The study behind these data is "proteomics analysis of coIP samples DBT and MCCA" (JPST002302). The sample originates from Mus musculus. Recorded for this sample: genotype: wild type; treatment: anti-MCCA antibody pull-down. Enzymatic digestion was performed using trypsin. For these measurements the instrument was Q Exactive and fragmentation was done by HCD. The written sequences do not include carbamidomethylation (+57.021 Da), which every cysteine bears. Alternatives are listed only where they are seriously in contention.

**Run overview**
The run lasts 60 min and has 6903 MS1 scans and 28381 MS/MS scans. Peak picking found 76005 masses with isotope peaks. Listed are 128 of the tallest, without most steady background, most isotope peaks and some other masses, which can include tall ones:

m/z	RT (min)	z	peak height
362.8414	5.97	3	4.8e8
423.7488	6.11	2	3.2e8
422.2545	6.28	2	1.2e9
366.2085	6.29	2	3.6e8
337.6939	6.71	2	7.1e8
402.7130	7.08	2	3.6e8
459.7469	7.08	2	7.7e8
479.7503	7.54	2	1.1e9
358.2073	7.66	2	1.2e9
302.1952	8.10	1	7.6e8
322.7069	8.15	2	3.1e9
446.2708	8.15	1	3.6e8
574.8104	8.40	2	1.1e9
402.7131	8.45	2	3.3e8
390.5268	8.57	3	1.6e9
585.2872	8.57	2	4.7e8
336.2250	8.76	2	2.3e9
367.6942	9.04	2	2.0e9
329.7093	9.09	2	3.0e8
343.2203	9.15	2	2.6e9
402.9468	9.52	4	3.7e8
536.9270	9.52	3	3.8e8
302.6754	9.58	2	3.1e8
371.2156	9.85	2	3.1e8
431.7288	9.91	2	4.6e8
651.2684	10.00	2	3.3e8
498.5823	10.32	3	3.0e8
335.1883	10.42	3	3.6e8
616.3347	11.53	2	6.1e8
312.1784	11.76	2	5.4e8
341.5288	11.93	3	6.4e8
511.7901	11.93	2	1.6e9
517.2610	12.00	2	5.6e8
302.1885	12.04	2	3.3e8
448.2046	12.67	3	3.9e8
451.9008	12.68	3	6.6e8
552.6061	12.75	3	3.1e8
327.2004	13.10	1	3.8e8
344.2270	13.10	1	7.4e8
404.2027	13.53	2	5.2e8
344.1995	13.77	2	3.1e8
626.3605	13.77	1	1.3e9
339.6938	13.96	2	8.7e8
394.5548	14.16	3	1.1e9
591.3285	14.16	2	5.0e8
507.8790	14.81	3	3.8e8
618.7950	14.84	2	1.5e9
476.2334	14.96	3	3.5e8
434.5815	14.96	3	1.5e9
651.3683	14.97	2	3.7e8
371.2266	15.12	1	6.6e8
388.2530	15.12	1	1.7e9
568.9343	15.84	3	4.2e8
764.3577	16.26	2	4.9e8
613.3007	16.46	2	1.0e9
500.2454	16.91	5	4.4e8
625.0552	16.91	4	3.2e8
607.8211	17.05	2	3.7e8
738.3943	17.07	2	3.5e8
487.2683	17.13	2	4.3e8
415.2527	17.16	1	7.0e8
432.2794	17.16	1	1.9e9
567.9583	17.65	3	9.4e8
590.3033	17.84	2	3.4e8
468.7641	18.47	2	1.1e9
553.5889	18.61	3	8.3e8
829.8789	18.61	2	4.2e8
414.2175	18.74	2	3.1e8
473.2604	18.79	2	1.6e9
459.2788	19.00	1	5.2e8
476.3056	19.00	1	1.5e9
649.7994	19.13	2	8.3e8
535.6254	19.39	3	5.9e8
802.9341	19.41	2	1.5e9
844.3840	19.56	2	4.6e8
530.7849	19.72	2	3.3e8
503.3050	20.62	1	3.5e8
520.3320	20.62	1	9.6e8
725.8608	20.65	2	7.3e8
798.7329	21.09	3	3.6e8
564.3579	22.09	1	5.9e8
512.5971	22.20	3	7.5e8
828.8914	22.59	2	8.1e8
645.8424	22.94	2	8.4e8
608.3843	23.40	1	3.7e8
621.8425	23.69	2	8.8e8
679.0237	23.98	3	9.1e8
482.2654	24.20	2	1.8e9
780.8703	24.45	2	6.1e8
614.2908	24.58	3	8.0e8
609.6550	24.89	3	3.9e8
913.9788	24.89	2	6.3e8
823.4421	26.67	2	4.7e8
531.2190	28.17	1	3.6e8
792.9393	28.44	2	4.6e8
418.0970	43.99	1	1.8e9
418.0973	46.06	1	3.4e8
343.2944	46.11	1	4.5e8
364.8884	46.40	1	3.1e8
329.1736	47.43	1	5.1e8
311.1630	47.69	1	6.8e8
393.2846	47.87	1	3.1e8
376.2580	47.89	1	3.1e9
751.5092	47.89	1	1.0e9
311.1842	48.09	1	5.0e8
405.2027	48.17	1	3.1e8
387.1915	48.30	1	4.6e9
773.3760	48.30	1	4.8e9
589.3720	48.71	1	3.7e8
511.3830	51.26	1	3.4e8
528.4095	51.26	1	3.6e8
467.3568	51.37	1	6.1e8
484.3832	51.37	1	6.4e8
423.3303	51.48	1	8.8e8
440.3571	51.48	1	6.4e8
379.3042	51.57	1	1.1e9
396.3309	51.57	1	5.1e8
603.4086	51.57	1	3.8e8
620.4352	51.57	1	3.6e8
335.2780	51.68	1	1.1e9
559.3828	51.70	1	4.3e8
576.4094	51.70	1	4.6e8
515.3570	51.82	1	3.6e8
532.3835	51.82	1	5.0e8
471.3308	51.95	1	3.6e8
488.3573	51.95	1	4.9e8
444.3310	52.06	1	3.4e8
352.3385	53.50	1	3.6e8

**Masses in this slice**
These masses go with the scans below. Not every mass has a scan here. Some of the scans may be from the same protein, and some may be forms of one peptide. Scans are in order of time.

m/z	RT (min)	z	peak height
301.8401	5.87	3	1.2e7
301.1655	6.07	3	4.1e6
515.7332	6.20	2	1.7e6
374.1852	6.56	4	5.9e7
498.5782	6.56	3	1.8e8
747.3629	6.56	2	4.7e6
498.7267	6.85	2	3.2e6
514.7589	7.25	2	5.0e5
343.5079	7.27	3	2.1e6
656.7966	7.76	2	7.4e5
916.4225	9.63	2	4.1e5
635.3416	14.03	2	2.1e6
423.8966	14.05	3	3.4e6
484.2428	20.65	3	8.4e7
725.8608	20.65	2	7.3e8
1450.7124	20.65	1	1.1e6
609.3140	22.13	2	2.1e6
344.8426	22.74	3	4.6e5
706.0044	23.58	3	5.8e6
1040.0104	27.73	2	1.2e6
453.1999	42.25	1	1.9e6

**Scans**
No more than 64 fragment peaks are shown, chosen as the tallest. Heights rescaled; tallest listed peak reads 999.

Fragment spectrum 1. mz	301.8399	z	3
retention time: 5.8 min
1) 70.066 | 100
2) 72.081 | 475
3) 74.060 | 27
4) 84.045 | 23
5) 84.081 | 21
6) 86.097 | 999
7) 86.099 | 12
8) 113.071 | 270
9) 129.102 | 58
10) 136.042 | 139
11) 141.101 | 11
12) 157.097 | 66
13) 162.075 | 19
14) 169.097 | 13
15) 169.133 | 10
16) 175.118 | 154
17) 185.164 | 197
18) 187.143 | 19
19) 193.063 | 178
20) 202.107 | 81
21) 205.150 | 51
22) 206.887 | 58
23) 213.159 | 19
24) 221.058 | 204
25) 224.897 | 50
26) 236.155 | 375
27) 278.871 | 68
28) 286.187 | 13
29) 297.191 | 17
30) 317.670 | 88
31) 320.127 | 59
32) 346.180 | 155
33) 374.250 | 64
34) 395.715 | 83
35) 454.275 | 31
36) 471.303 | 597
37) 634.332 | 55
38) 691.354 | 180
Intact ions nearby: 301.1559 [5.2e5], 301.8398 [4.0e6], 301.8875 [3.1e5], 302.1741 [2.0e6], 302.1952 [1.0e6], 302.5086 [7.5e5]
Top candidate: LVGM(+31.99)PAKR
Confidence: 0.90
Fragment assignments: 70.066 -> imm P | 72.081 -> imm V | 84.081 -> imm K-NH3 | 86.097 -> imm L/I | 129.102 -> internal VG-CO | 141.101 -> internal PA-CO | 157.097 -> internal VG | 169.097 -> internal PA | 175.118 -> y1 | 185.164 -> a2 | 193.063 -> internal GM(+31.99)-CO | 213.159 -> b2 | 221.058 -> internal GM(+31.99) | 236.155 -> y4 2+ | 286.187 -> y2-NH3 | 297.191 -> internal PAK | 317.670 -> y5 2+ | 320.127 -> internal VGM(+31.99) | 346.180 -> y6 2+ | 374.250 -> y3 | 395.715 -> y7 2+ | 454.275 -> y4-NH3 | 471.303 -> y4 | 634.332 -> y5 | 691.354 -> y6

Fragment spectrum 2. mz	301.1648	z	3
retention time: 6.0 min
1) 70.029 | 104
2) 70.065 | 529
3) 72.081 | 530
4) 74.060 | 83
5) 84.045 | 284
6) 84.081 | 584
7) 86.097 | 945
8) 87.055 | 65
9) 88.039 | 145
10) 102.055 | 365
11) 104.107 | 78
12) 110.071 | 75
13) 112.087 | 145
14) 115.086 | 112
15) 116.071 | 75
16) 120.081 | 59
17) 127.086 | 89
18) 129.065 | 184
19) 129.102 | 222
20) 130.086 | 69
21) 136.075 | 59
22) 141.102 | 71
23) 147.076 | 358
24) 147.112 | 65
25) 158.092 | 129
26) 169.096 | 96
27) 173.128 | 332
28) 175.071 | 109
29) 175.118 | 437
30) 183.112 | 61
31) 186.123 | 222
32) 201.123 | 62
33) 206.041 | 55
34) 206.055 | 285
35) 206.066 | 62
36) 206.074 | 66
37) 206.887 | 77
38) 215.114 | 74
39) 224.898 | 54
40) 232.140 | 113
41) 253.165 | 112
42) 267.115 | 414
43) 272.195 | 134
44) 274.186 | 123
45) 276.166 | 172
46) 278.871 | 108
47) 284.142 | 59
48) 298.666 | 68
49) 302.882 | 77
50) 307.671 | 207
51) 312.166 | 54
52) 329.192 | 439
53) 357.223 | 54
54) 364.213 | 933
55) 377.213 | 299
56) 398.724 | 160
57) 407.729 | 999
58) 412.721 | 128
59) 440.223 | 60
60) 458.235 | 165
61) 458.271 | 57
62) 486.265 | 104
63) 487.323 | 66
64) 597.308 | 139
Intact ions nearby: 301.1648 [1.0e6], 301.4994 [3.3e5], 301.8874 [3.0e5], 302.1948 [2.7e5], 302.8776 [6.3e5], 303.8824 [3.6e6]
Top candidate: SSLREPGR
Confidence: 0.99
Fragment assignments: 70.065 -> imm P | 84.045 -> imm E-H2O | 86.097 -> imm L/I | 102.055 -> imm E | 112.087 -> imm R-NH3 | 147.076 -> a2 | 158.092 -> y1-NH3 | 173.128 -> internal SL-CO | 175.071 -> b2 | 175.118 -> y1 | 183.112 -> internal SL-H2O | 201.123 -> internal SL | 215.114 -> y2-NH3 | 232.140 -> y2 | 298.666 -> y5-H2O 2+ | 307.671 -> y5 2+ | 312.166 -> y3-NH3 | 329.192 -> y3 | 357.223 -> internal SLR | 364.213 -> y6 2+ | 398.724 -> y7-H2O 2+ | 407.729 -> y7 2+ | 440.223 -> y4-H2O | 458.235 -> y4 | 486.265 -> internal SLRE | 597.308 -> y5-NH3

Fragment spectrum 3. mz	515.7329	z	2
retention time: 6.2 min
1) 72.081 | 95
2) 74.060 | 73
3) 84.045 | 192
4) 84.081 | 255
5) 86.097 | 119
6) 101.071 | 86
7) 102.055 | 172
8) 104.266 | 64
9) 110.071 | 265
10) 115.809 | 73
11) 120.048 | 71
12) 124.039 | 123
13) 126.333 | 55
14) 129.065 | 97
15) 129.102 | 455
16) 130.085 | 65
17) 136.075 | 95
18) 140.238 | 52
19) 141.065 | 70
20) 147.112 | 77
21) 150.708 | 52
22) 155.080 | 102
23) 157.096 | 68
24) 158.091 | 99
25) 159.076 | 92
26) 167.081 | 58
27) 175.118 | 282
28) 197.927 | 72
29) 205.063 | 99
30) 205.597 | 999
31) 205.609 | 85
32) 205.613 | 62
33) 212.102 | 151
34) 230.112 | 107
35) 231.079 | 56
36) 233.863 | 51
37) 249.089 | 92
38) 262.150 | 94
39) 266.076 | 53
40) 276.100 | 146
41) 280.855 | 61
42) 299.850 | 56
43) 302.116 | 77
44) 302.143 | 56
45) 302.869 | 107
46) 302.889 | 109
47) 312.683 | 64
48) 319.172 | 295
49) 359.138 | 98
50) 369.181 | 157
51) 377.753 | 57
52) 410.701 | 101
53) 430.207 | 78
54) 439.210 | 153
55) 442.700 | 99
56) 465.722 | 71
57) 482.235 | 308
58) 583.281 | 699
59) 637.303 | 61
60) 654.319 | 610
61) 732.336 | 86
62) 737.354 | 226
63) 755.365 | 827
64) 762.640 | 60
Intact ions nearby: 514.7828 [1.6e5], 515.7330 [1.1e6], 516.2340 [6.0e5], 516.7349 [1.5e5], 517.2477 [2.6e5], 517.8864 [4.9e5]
Top candidate: AGM(+15.99)TATYGSR
Confidence: 0.99
Fragment assignments: 74.060 -> imm T | 101.071 -> a2 | 129.065 -> b2 | 136.075 -> imm Y | 158.091 -> y1-NH3 | 175.118 -> y1 | 205.063 -> internal GM(+15.99) | 212.102 -> b3-CH4SO | 231.079 -> internal M(+15.99)T-H2O | 249.089 -> internal M(+15.99)T | 262.150 -> y2 | 276.100 -> b3 | 302.143 -> y3-NH3 | 319.172 -> y3 | 359.138 -> b4-H2O | 369.181 -> y7-H2O 2+ | 442.700 -> y8-H2O 2+ | 482.235 -> y4 | 583.281 -> y5 | 654.319 -> y6 | 737.354 -> y7-H2O | 755.365 -> y7

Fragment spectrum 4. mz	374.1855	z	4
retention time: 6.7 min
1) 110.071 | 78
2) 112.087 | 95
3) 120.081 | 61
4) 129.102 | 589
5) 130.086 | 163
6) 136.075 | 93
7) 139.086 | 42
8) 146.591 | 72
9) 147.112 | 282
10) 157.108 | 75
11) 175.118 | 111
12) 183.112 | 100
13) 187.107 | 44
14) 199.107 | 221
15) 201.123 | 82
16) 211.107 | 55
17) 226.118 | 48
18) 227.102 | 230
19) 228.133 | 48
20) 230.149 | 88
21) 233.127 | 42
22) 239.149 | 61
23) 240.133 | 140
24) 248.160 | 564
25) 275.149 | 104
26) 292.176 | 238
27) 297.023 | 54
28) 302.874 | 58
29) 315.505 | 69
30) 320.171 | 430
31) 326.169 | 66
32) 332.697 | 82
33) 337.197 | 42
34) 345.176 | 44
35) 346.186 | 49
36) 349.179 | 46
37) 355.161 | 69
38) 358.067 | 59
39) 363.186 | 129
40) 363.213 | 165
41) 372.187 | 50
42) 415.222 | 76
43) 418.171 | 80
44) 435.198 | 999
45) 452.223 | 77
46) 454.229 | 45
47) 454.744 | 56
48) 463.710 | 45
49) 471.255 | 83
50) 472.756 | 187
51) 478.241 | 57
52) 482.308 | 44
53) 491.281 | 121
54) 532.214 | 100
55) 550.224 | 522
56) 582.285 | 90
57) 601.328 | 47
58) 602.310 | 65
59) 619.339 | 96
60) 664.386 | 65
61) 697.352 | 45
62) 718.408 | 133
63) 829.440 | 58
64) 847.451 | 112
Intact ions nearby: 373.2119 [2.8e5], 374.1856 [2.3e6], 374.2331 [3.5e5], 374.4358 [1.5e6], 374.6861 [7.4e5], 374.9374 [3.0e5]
Top candidate: RYDDPEVQKDTK
Confidence: 0.99
Fragment assignments: 112.087 -> imm R-NH3 | 129.102 -> y1-H2O | 130.086 -> y1-NH3 | 136.075 -> imm Y | 147.112 -> y1 | 199.107 -> internal PE-CO | 227.102 -> internal PE | 228.133 -> internal VQ | 230.149 -> y2-H2O | 248.160 -> y2 | 292.176 -> a2 | 315.505 -> y8 3+ | 320.171 -> b2 | 326.169 -> internal PEV | 345.176 -> y3-H2O | 363.186 -> y3 | 372.187 -> internal QKD | 415.222 -> y7-H2O 2+ | 418.171 -> b3-NH3 | 435.198 -> b3 | 454.229 -> internal PEVQ | 471.255 -> internal VQKD | 472.756 -> y8 2+ | 491.281 -> y4 | 532.214 -> b4-H2O | 550.224 -> b4 | 601.328 -> y5-H2O | 602.310 -> y5-NH3 | 619.339 -> y5 | 697.352 -> internal PEVQKD | 718.408 -> y6 | 829.440 -> y7-H2O | 847.451 -> y7

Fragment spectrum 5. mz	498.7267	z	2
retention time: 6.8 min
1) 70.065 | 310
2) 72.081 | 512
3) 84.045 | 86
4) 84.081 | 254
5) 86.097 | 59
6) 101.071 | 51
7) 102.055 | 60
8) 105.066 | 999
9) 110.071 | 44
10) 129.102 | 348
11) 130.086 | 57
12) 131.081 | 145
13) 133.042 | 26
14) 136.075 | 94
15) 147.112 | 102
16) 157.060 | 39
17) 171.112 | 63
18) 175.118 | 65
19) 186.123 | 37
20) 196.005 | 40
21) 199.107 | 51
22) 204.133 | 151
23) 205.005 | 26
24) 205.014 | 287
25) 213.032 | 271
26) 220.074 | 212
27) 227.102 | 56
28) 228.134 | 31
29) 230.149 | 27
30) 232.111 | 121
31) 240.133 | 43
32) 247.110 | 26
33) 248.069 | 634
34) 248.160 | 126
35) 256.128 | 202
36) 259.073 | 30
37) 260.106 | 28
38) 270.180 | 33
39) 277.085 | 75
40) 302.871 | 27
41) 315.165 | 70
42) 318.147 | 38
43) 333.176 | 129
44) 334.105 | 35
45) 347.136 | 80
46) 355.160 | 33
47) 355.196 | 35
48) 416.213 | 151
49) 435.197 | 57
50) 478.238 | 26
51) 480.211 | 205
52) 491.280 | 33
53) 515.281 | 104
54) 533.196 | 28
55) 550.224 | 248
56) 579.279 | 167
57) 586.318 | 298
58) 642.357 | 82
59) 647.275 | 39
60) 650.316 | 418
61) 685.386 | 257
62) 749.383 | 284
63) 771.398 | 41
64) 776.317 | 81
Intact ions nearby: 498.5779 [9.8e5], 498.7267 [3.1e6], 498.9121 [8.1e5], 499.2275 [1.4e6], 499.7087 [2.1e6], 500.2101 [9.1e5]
Top candidate: SCVAVM(+15.99)EGK
Confidence: 0.99
Fragment assignments: 72.081 -> imm V | 84.045 -> imm E-H2O | 84.081 -> imm K-NH3 | 102.055 -> imm E | 129.102 -> y1-H2O | 130.086 -> y1-NH3 | 133.042 -> imm C(cam) | 147.112 -> y1 | 186.123 -> y2-H2O | 204.133 -> y2 | 220.074 -> a2 | 248.069 -> b2 | 270.180 -> internal VAV | 315.165 -> y3-H2O | 318.147 -> internal AVM(+15.99) | 333.176 -> y3 | 334.105 -> internal M(+15.99)EG | 347.136 -> b3 | 416.213 -> y4-CH4SO | 480.211 -> y4 | 515.281 -> y5-CH4SO | 579.279 -> y5 | 586.318 -> y6-CH4SO | 650.316 -> y6 | 685.386 -> y7-CH4SO | 749.383 -> y7

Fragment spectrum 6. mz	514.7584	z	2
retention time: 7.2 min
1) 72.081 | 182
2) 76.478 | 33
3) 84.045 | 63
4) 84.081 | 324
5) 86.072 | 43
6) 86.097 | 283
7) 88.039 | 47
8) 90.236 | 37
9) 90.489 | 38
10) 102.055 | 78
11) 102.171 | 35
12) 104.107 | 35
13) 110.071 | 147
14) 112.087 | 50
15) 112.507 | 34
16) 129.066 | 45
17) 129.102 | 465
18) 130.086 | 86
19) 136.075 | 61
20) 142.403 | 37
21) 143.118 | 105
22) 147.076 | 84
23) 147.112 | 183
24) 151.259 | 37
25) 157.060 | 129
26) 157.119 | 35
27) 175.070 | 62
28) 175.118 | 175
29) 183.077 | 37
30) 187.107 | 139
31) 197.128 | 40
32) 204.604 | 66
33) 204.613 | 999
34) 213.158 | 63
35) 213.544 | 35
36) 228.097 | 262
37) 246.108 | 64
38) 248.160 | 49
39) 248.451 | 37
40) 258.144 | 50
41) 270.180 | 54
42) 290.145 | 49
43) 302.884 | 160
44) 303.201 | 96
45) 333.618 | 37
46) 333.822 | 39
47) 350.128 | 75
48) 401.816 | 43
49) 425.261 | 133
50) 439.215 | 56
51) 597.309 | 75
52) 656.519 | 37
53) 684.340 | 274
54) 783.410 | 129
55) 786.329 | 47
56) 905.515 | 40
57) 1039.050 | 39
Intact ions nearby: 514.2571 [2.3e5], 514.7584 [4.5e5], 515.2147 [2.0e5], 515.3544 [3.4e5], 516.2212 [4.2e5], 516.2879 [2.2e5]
Top candidate: SSAVSGN(+0.98)LHR
Confidence: 0.98
Fragment assignments: 72.081 -> imm V | 86.097 -> imm L/I | 110.071 -> imm H | 112.087 -> imm R-NH3 | 147.076 -> a2 | 157.060 -> b2-H2O | 175.070 -> b2 | 175.118 -> y1 | 228.097 -> b3-H2O | 246.108 -> b3 | 258.144 -> internal SAV | 425.261 -> y3 | 597.309 -> y5 | 684.340 -> y6 | 783.410 -> y7

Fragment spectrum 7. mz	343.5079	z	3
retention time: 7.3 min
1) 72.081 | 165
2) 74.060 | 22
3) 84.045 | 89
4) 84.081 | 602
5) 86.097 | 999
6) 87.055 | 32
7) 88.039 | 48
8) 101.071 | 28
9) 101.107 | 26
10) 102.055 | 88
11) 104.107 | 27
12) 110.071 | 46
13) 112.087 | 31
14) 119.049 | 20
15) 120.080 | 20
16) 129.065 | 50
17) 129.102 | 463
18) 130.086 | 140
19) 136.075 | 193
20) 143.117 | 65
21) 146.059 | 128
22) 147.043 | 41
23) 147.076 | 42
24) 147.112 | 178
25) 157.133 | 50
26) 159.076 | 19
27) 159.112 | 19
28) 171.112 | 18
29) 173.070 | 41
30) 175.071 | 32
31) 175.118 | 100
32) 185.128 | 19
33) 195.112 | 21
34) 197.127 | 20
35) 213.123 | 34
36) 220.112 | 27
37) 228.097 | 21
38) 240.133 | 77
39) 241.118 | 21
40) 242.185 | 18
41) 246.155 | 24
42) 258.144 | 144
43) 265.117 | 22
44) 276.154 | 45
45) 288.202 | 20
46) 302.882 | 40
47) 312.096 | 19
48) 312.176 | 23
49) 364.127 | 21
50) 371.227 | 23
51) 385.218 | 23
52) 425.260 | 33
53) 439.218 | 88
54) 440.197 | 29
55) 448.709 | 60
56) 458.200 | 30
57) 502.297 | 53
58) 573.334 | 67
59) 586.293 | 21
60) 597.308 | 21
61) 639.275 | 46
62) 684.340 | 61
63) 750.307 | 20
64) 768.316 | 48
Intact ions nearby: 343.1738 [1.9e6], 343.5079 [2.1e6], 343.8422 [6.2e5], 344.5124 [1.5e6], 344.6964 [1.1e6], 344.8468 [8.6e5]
The same neutral mass as scan 6, at another charge and at about the same time. Recurring here: that scan's b2, y1, y3, y5 and y6.
Top candidate: SSAVSGN(+0.98)LHR
Confidence: 0.55
Fragment assignments: 72.081 -> imm V | 86.097 -> imm L/I | 110.071 -> imm H | 112.087 -> imm R-NH3 | 147.076 -> a2 | 175.071 -> b2 | 175.118 -> y1 | 228.097 -> b3-H2O | 240.133 -> internal SAV-H2O | 258.144 -> internal SAV | 312.176 -> y2 | 425.260 -> y3 | 597.308 -> y5 | 684.340 -> y6

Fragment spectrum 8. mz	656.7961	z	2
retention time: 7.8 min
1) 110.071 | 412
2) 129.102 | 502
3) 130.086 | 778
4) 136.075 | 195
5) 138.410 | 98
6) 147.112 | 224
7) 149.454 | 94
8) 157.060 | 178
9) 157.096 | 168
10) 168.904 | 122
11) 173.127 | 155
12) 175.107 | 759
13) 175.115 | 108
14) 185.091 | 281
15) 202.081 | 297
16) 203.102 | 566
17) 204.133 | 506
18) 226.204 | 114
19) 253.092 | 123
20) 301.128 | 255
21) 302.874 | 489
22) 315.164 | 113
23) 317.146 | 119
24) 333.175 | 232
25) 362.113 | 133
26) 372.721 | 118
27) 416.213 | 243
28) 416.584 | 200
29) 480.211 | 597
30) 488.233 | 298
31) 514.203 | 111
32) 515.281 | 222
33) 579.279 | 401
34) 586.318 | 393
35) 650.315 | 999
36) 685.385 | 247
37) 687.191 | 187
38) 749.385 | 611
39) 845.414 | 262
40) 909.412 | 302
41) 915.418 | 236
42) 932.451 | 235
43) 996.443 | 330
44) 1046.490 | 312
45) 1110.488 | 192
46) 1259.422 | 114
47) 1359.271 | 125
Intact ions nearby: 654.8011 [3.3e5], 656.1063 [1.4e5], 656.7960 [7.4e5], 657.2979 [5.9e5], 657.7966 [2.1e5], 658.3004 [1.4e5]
Against scan 5, this peptide measures about 316.14 Da heavier. Recurring here: that scan's y1, y2, y3, y4, y5, y6 and y7.
Top candidate: TTNSCVAVM(+15.99)EGK
Confidence: 0.99
Fragment assignments: 129.102 -> y1-H2O | 130.086 -> y1-NH3 | 147.112 -> y1 | 175.107 -> a2 | 185.091 -> b2-H2O | 202.081 -> internal NS | 203.102 -> b2 | 204.133 -> y2 | 315.164 -> y3-H2O | 317.146 -> b3 | 333.175 -> y3 | 362.113 -> internal NSC | 416.213 -> y4-CH4SO | 480.211 -> y4 | 515.281 -> y5-CH4SO | 579.279 -> y5 | 586.318 -> y6-CH4SO | 650.315 -> y6 | 685.385 -> y7-CH4SO | 749.385 -> y7 | 845.414 -> y8-CH4SO | 909.412 -> y8 | 932.451 -> y9-CH4SO | 996.443 -> y9 | 1046.490 -> y10-CH4SO | 1110.488 -> y10

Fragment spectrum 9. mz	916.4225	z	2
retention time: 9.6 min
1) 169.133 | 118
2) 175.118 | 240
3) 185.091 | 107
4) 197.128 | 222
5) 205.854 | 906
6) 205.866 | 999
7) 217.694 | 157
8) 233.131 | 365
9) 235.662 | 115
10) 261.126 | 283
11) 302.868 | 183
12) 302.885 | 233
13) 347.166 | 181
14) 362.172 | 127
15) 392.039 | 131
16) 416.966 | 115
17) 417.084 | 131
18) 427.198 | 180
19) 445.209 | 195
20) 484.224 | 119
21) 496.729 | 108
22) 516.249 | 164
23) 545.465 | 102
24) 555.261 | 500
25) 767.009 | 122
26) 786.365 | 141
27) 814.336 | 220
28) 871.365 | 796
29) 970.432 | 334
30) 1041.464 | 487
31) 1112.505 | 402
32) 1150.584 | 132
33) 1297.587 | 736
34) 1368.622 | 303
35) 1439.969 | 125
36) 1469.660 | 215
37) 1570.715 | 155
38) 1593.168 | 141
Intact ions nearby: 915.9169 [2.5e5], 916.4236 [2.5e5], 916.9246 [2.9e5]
Top candidate: M(+15.99)LTTAGQAAVGSGDAHGDR isolated at M+1
Confidence: 0.99
Fragment assignments: 175.118 -> y1 | 197.128 -> b2-CH4SO | 233.131 -> a2 | 261.126 -> b2 | 347.166 -> y3 | 362.172 -> b3 | 445.209 -> b4-H2O | 484.224 -> y4 | 516.249 -> b5-H2O | 555.261 -> y5 | 814.336 -> y8 | 871.365 -> y9 | 970.432 -> y10 | 1041.464 -> y11 | 1112.505 -> y12 | 1297.587 -> y14 | 1368.622 -> y15 | 1469.660 -> y16 | 1570.715 -> y17

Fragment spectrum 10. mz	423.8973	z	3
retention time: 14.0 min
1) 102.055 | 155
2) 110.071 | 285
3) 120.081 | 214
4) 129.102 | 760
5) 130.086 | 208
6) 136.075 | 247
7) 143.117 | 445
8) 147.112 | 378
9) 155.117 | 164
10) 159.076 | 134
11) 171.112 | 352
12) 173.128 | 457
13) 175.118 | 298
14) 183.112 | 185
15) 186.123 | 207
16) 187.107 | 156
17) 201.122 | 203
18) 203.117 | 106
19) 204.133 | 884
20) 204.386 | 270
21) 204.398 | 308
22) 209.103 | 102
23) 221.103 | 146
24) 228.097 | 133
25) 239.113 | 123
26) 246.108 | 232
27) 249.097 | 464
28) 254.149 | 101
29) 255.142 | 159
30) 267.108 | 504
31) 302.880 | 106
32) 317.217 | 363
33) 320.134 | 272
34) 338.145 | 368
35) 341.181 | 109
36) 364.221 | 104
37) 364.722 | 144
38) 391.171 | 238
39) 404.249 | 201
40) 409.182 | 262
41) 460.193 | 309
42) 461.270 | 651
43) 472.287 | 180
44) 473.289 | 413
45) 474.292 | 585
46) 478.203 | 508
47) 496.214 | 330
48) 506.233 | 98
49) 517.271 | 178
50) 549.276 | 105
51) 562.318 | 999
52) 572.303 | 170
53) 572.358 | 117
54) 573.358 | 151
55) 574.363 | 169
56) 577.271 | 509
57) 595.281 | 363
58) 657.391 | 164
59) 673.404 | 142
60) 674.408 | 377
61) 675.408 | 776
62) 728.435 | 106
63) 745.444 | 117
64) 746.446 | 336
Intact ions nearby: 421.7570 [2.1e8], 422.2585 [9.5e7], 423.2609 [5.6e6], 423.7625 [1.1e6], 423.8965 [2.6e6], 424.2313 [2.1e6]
Top candidate: EHAASVLTGSLGK
Confidence: 0.99
Fragment assignments: 102.055 -> a1 | 110.071 -> imm H | 129.102 -> y1-H2O | 130.086 -> y1-NH3 | 143.117 -> internal LG-CO | 147.112 -> y1 | 159.076 -> internal AS | 171.112 -> internal LG | 173.128 -> internal SL-CO | 183.112 -> internal SL-H2O | 186.123 -> y2-H2O | 187.107 -> y2-NH3 | 201.122 -> internal SL | 204.133 -> y2 | 209.103 -> internal HA | 228.097 -> internal TGS-H2O | 239.113 -> a2 | 246.108 -> internal TGS | 249.097 -> b2-H2O | 267.108 -> b2 | 317.217 -> y3 | 320.134 -> b3-H2O | 338.145 -> b3 | 391.171 -> b4-H2O | 404.249 -> y4 | 409.182 -> b4 | 461.270 -> y5 | 478.203 -> b5-H2O | 496.214 -> b5 | 562.318 -> y6 | 577.271 -> b6-H2O | 595.281 -> b6 | 657.391 -> y7-H2O | 675.408 -> y7

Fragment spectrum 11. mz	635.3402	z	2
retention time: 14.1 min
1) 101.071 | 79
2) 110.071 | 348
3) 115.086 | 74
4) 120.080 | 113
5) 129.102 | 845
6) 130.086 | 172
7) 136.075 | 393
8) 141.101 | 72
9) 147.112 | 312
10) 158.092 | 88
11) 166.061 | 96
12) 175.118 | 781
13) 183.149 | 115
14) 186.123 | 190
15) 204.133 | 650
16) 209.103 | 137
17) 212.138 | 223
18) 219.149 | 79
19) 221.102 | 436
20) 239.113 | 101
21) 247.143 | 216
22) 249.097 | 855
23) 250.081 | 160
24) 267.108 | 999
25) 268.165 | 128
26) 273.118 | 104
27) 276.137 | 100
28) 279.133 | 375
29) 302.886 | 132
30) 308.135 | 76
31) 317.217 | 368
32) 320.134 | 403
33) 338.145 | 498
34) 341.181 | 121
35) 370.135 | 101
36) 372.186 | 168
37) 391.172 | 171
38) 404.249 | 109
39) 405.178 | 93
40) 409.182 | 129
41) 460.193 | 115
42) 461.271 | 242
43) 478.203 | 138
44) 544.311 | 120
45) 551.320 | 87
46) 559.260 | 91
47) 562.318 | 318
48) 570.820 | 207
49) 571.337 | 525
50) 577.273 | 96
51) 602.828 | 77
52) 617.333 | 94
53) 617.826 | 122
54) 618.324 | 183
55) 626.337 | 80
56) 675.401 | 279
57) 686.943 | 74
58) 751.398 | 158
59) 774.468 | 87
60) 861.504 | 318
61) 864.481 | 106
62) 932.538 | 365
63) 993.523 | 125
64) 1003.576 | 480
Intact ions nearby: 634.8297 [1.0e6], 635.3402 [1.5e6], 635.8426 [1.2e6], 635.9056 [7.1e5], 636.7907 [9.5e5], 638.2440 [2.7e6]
The same neutral mass as scan 10, at another charge and at about the same time. Recurring here: that scan's b4, y1, y2, y3, y4, y5, y6 and y7.
Top candidate: EHAASVLTGSLGK
Confidence: 0.99
Fragment assignments: 110.071 -> imm H | 129.102 -> y1-H2O | 130.086 -> y1-NH3 | 147.112 -> y1 | 186.123 -> y2-H2O | 204.133 -> y2 | 209.103 -> internal HA | 239.113 -> a2 | 249.097 -> b2-H2O | 267.108 -> b2 | 317.217 -> y3 | 320.134 -> b3-H2O | 338.145 -> b3 | 391.172 -> b4-H2O | 404.249 -> y4 | 409.182 -> b4 | 461.271 -> y5 | 478.203 -> b5-H2O | 544.311 -> y6-H2O | 562.318 -> y6 | 570.820 -> y12 2+ | 577.273 -> b6-H2O | 626.337 -> precursor-H2O 2+ | 675.401 -> y7 | 774.468 -> y8 | 861.504 -> y9 | 932.538 -> y10 | 1003.576 -> y11

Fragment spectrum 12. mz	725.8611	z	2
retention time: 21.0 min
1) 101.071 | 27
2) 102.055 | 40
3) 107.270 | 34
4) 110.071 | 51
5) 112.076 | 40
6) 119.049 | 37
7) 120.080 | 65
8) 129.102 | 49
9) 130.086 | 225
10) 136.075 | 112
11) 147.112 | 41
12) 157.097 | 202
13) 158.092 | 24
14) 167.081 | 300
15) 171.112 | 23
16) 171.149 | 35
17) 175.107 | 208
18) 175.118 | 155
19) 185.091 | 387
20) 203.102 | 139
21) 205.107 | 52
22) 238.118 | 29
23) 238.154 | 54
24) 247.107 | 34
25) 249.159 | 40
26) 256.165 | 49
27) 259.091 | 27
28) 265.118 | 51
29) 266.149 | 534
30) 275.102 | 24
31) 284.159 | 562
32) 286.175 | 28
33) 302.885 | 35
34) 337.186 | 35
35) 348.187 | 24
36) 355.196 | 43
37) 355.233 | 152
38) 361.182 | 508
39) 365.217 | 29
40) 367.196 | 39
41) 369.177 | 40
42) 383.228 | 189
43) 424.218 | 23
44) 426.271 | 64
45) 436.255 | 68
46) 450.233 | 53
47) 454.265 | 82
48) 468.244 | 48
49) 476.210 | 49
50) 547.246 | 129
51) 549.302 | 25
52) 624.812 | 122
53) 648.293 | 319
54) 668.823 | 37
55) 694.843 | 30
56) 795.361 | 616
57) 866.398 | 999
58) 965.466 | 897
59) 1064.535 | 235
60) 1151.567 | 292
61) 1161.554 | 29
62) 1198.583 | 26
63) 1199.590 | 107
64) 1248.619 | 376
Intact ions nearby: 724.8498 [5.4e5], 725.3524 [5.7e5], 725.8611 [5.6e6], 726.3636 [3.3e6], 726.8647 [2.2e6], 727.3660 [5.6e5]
Top candidate: TTPSVVAFTADGER
Confidence: 0.99
Fragment assignments: 102.055 -> imm E | 120.080 -> imm F | 158.092 -> y1-NH3 | 171.112 -> internal VA | 175.107 -> a2 | 175.118 -> y1 | 185.091 -> b2-H2O | 203.102 -> b2 | 266.149 -> internal PSV-H2O | 284.159 -> internal PSV | 286.175 -> internal SVV | 361.182 -> y3 | 369.177 -> b4-H2O | 383.228 -> internal PSVV | 454.265 -> internal PSVVA | 468.244 -> b5-H2O | 476.210 -> y4 | 547.246 -> y5 | 624.812 -> y12 2+ | 648.293 -> y6 | 795.361 -> y7 | 866.398 -> y8 | 965.466 -> y9 | 1064.535 -> y10 | 1151.567 -> y11 | 1248.619 -> y12

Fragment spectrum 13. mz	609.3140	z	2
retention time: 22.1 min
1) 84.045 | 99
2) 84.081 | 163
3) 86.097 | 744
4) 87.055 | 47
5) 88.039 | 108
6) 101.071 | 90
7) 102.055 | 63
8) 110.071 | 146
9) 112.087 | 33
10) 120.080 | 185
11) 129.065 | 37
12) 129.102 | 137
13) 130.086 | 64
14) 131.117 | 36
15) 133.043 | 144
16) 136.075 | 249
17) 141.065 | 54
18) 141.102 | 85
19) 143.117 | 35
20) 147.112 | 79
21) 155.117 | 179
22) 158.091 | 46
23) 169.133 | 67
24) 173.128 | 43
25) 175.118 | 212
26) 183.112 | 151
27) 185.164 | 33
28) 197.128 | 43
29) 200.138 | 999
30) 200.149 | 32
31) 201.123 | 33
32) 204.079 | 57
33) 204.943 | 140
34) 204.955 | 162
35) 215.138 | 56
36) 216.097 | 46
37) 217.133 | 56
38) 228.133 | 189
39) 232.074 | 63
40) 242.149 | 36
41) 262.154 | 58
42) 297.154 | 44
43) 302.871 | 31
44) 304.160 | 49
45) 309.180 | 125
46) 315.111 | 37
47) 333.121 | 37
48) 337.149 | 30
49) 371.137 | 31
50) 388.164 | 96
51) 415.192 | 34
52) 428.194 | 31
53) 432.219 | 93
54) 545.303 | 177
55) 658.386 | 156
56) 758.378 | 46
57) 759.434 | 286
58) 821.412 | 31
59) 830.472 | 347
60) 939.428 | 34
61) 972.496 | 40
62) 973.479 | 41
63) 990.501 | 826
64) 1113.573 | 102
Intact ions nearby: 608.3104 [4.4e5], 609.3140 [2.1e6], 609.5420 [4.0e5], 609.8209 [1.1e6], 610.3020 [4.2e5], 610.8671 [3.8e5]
Top candidate: NICATLLQER
Confidence: 0.90
Fragment assignments: 84.045 -> imm E-H2O | 86.097 -> imm L/I | 87.055 -> a1 | 101.071 -> imm Q | 102.055 -> imm E | 112.087 -> imm R-NH3 | 133.043 -> imm C(cam) | 158.091 -> y1-NH3 | 175.118 -> y1 | 197.128 -> internal TL-H2O | 200.138 -> a2 | 204.079 -> internal CA-CO | 215.138 -> internal TL | 228.133 -> b2 | 232.074 -> internal CA | 242.149 -> internal LQ | 304.160 -> y2 | 315.111 -> internal CAT-H2O | 333.121 -> internal CAT | 371.137 -> b3-NH3 | 388.164 -> b3 | 415.192 -> y3-NH3 | 432.219 -> y3 | 545.303 -> y4 | 658.386 -> y5 | 759.434 -> y6 | 830.472 -> y7 | 972.496 -> y8-H2O | 973.479 -> y8-NH3 | 990.501 -> y8

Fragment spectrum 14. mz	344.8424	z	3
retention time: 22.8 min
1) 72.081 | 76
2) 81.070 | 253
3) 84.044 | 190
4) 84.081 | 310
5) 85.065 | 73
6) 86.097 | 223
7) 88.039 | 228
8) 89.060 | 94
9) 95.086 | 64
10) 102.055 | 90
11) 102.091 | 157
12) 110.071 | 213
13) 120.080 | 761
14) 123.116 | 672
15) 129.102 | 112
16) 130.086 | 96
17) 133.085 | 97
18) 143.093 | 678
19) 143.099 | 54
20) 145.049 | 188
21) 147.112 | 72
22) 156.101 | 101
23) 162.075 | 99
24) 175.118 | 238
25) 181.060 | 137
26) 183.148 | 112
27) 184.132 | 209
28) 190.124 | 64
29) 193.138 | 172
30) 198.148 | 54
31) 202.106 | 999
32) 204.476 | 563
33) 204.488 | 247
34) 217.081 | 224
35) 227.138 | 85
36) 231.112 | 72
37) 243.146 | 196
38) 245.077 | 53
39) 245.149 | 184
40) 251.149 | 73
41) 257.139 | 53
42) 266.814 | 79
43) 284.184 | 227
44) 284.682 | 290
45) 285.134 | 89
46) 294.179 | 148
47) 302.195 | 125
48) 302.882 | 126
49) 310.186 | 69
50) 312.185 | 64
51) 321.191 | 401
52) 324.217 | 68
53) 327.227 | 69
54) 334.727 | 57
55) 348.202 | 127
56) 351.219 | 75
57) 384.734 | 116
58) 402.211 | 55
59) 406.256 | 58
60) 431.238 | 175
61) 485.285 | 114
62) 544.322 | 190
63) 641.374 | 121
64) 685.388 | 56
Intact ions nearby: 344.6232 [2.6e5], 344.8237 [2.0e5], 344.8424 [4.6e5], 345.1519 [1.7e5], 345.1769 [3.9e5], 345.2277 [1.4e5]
Top candidate: DEFPLHFK
Confidence: 0.99
Fragment assignments: 84.044 -> imm E-H2O | 84.081 -> imm K-NH3 | 86.097 -> imm L/I | 88.039 -> a1 | 102.055 -> imm E | 110.071 -> imm H | 120.080 -> imm F | 129.102 -> y1-H2O | 130.086 -> y1-NH3 | 147.112 -> y1 | 217.081 -> a2 | 245.077 -> b2 | 294.179 -> y2 | 321.191 -> y5 2+ | 348.202 -> internal PLH | 431.238 -> y3 | 544.322 -> y4 | 641.374 -> y5

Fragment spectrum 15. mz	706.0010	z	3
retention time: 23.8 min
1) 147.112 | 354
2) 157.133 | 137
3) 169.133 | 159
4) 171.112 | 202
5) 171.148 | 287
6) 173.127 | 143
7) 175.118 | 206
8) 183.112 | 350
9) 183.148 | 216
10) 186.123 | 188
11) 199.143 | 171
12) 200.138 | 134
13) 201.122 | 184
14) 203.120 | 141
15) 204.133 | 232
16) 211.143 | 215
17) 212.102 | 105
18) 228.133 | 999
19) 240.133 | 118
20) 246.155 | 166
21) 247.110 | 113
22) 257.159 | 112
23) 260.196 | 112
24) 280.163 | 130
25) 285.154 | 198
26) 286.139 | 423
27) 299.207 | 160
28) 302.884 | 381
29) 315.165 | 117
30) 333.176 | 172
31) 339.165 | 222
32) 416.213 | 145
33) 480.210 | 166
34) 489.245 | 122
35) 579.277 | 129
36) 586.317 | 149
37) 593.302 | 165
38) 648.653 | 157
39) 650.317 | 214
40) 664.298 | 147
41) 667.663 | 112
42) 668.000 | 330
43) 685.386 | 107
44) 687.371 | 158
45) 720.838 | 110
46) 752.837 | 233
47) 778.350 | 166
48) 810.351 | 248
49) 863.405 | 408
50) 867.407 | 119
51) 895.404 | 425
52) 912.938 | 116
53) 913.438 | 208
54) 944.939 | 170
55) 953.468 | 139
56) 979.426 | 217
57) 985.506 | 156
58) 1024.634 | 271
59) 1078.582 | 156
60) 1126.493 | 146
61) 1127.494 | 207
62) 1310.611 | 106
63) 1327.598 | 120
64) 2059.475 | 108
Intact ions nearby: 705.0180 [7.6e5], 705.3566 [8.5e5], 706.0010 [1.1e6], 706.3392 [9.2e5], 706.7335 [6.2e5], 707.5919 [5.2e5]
Top candidate: GAVVGIDLGTTNSCVAVM(+15.99)EGK plus a sodium ion in place of a proton (+21.982 Da), site not determined
Confidence: 0.40
Fragment assignments: 147.112 -> y1 | 186.123 -> y2-H2O | 200.138 -> a3 | 204.133 -> y2 | 228.133 -> b3 | 315.165 -> y3-H2O | 333.176 -> y3 | 416.213 -> y4-CH4SO | 480.210 -> y4 | 579.277 -> y5 | 586.317 -> y6-CH4SO | 650.317 -> y6 | 685.386 -> y7-CH4SO | 778.350 -> y15-CH4SO 2+ | 810.351 -> y15 2+ | 863.405 -> y17-CH4SO 2+ | 895.404 -> y17 2+ | 912.938 -> y18-CH4SO 2+ | 913.438 -> y18-CH4SO 2+ iso1 | 944.939 -> y18 2+ | 979.426 -> y9-NH3

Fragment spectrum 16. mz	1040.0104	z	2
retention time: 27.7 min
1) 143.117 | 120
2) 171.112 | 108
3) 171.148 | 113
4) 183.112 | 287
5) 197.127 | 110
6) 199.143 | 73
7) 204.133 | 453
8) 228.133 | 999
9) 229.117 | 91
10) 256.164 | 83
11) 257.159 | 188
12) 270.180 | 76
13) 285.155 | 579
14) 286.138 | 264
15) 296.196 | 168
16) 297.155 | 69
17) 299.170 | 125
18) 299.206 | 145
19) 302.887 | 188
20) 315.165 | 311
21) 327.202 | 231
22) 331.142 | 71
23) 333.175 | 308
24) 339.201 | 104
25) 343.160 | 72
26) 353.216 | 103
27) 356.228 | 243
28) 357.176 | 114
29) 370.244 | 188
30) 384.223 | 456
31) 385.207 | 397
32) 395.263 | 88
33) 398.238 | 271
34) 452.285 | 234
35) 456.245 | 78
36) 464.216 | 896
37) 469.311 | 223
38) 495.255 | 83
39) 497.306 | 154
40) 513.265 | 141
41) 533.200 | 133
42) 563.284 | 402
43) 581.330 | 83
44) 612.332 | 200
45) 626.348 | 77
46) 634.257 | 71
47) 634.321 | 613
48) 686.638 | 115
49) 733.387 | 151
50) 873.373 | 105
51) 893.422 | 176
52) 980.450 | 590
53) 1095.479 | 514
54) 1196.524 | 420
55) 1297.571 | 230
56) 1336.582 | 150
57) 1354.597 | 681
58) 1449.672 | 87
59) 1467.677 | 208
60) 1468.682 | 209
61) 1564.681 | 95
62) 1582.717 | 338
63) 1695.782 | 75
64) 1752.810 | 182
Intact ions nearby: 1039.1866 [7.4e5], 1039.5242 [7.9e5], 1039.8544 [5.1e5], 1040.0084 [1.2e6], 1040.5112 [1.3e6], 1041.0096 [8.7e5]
Top candidate: GAVVGIDLGTTN(+0.98)SCVAVMEGK
Confidence: 0.99
Fragment assignments: 143.117 -> internal AV-CO | 171.112 -> internal AV | 171.148 -> internal VV-CO | 199.143 -> internal VV | 204.133 -> y2 | 228.133 -> b3 | 229.117 -> internal ID | 256.164 -> internal VVG | 270.180 -> internal AVV | 286.138 -> internal GID | 299.206 -> a4 | 315.165 -> y3-H2O | 327.202 -> b4 | 331.142 -> internal CVA | 333.175 -> y3 | 356.228 -> a5 | 384.223 -> b5 | 385.207 -> internal VGID | 464.216 -> y4 | 469.311 -> a6 | 497.306 -> b6 | 563.284 -> y5 | 612.332 -> b7 | 634.321 -> y6 | 733.387 -> y7 | 893.422 -> y8 | 980.450 -> y9 | 1095.479 -> y10 | 1196.524 -> y11 | 1297.571 -> y12 | 1336.582 -> y13-H2O | 1354.597 -> y13 | 1449.672 -> y14-H2O | 1467.677 -> y14 | 1468.682 -> y14 iso1 | 1564.681 -> y15-H2O | 1582.717 -> y15 | 1695.782 -> y16 | 1752.810 -> y17

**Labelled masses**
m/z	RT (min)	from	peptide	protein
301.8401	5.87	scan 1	LVGM(+31.99)PAKR	Hspa9
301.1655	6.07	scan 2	SSLREPGR	Pkp2
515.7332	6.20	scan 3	AGM(+15.99)TATYGSR	Pkp2
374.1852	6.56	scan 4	RYDDPEVQKDTK	Hspa9
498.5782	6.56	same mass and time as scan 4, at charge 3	RYDDPEVQKDTK	Hspa9
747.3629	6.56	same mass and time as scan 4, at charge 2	RYDDPEVQKDTK	Hspa9
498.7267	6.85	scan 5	SCVAVM(+15.99)EGK	Hspa9
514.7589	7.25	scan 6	SSAVSGN(+0.98)LHR	Pkp2
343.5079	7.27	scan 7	SSAVSGN(+0.98)LHR (uncertain)	Pkp2, if the peptide is right
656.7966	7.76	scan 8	TTNSCVAVM(+15.99)EGK	Hspa9
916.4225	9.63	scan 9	M(+15.99)LTTAGQAAVGSGDAHGDR isolated at M+1	Pkp2
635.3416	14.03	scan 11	EHAASVLTGSLGK	Fbxo40
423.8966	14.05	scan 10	EHAASVLTGSLGK	Fbxo40
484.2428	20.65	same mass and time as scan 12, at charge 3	TTPSVVAFTADGER	Hspa9
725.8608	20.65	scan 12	TTPSVVAFTADGER	Hspa9
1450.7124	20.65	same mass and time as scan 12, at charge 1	TTPSVVAFTADGER	Hspa9
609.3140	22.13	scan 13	NICATLLQER	Fbxo40
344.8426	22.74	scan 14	DEFPLHFK	Fbxo40
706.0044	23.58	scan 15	GAVVGIDLGTTNSCVAVM(+15.99)EGK, carrying a sodium ion in place of a proton (+21.982 Da) at an undetermined site (only a guess)	Hspa9, if the peptide is right
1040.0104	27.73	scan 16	GAVVGIDLGTTN(+0.98)SCVAVMEGK	Hspa9
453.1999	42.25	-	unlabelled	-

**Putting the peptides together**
- Scans 1, 4, 5, 8, 12 and 16: 6 peptides of Stress-70 protein, mitochondrial (Hspa9, P38647). These scans cover residues 53-73, 86-107 and 127-138 of its 679 residues. Scan 15 may belong here too.
- Scans 2, 3, 6 and 9: 4 peptides of Plakophilin-2 (Pkp2, Q9CQ73). These scans cover residues 70-79, 113-122 and 268-294 of its 795 residues. Scan 7 may belong here too.
- Scans 10, 11, 13 and 14: 3 peptides of F-box only protein 40 (Fbxo40, P62932). These scans cover residues 226-238, 488-495 and 607-616 of its 710 residues.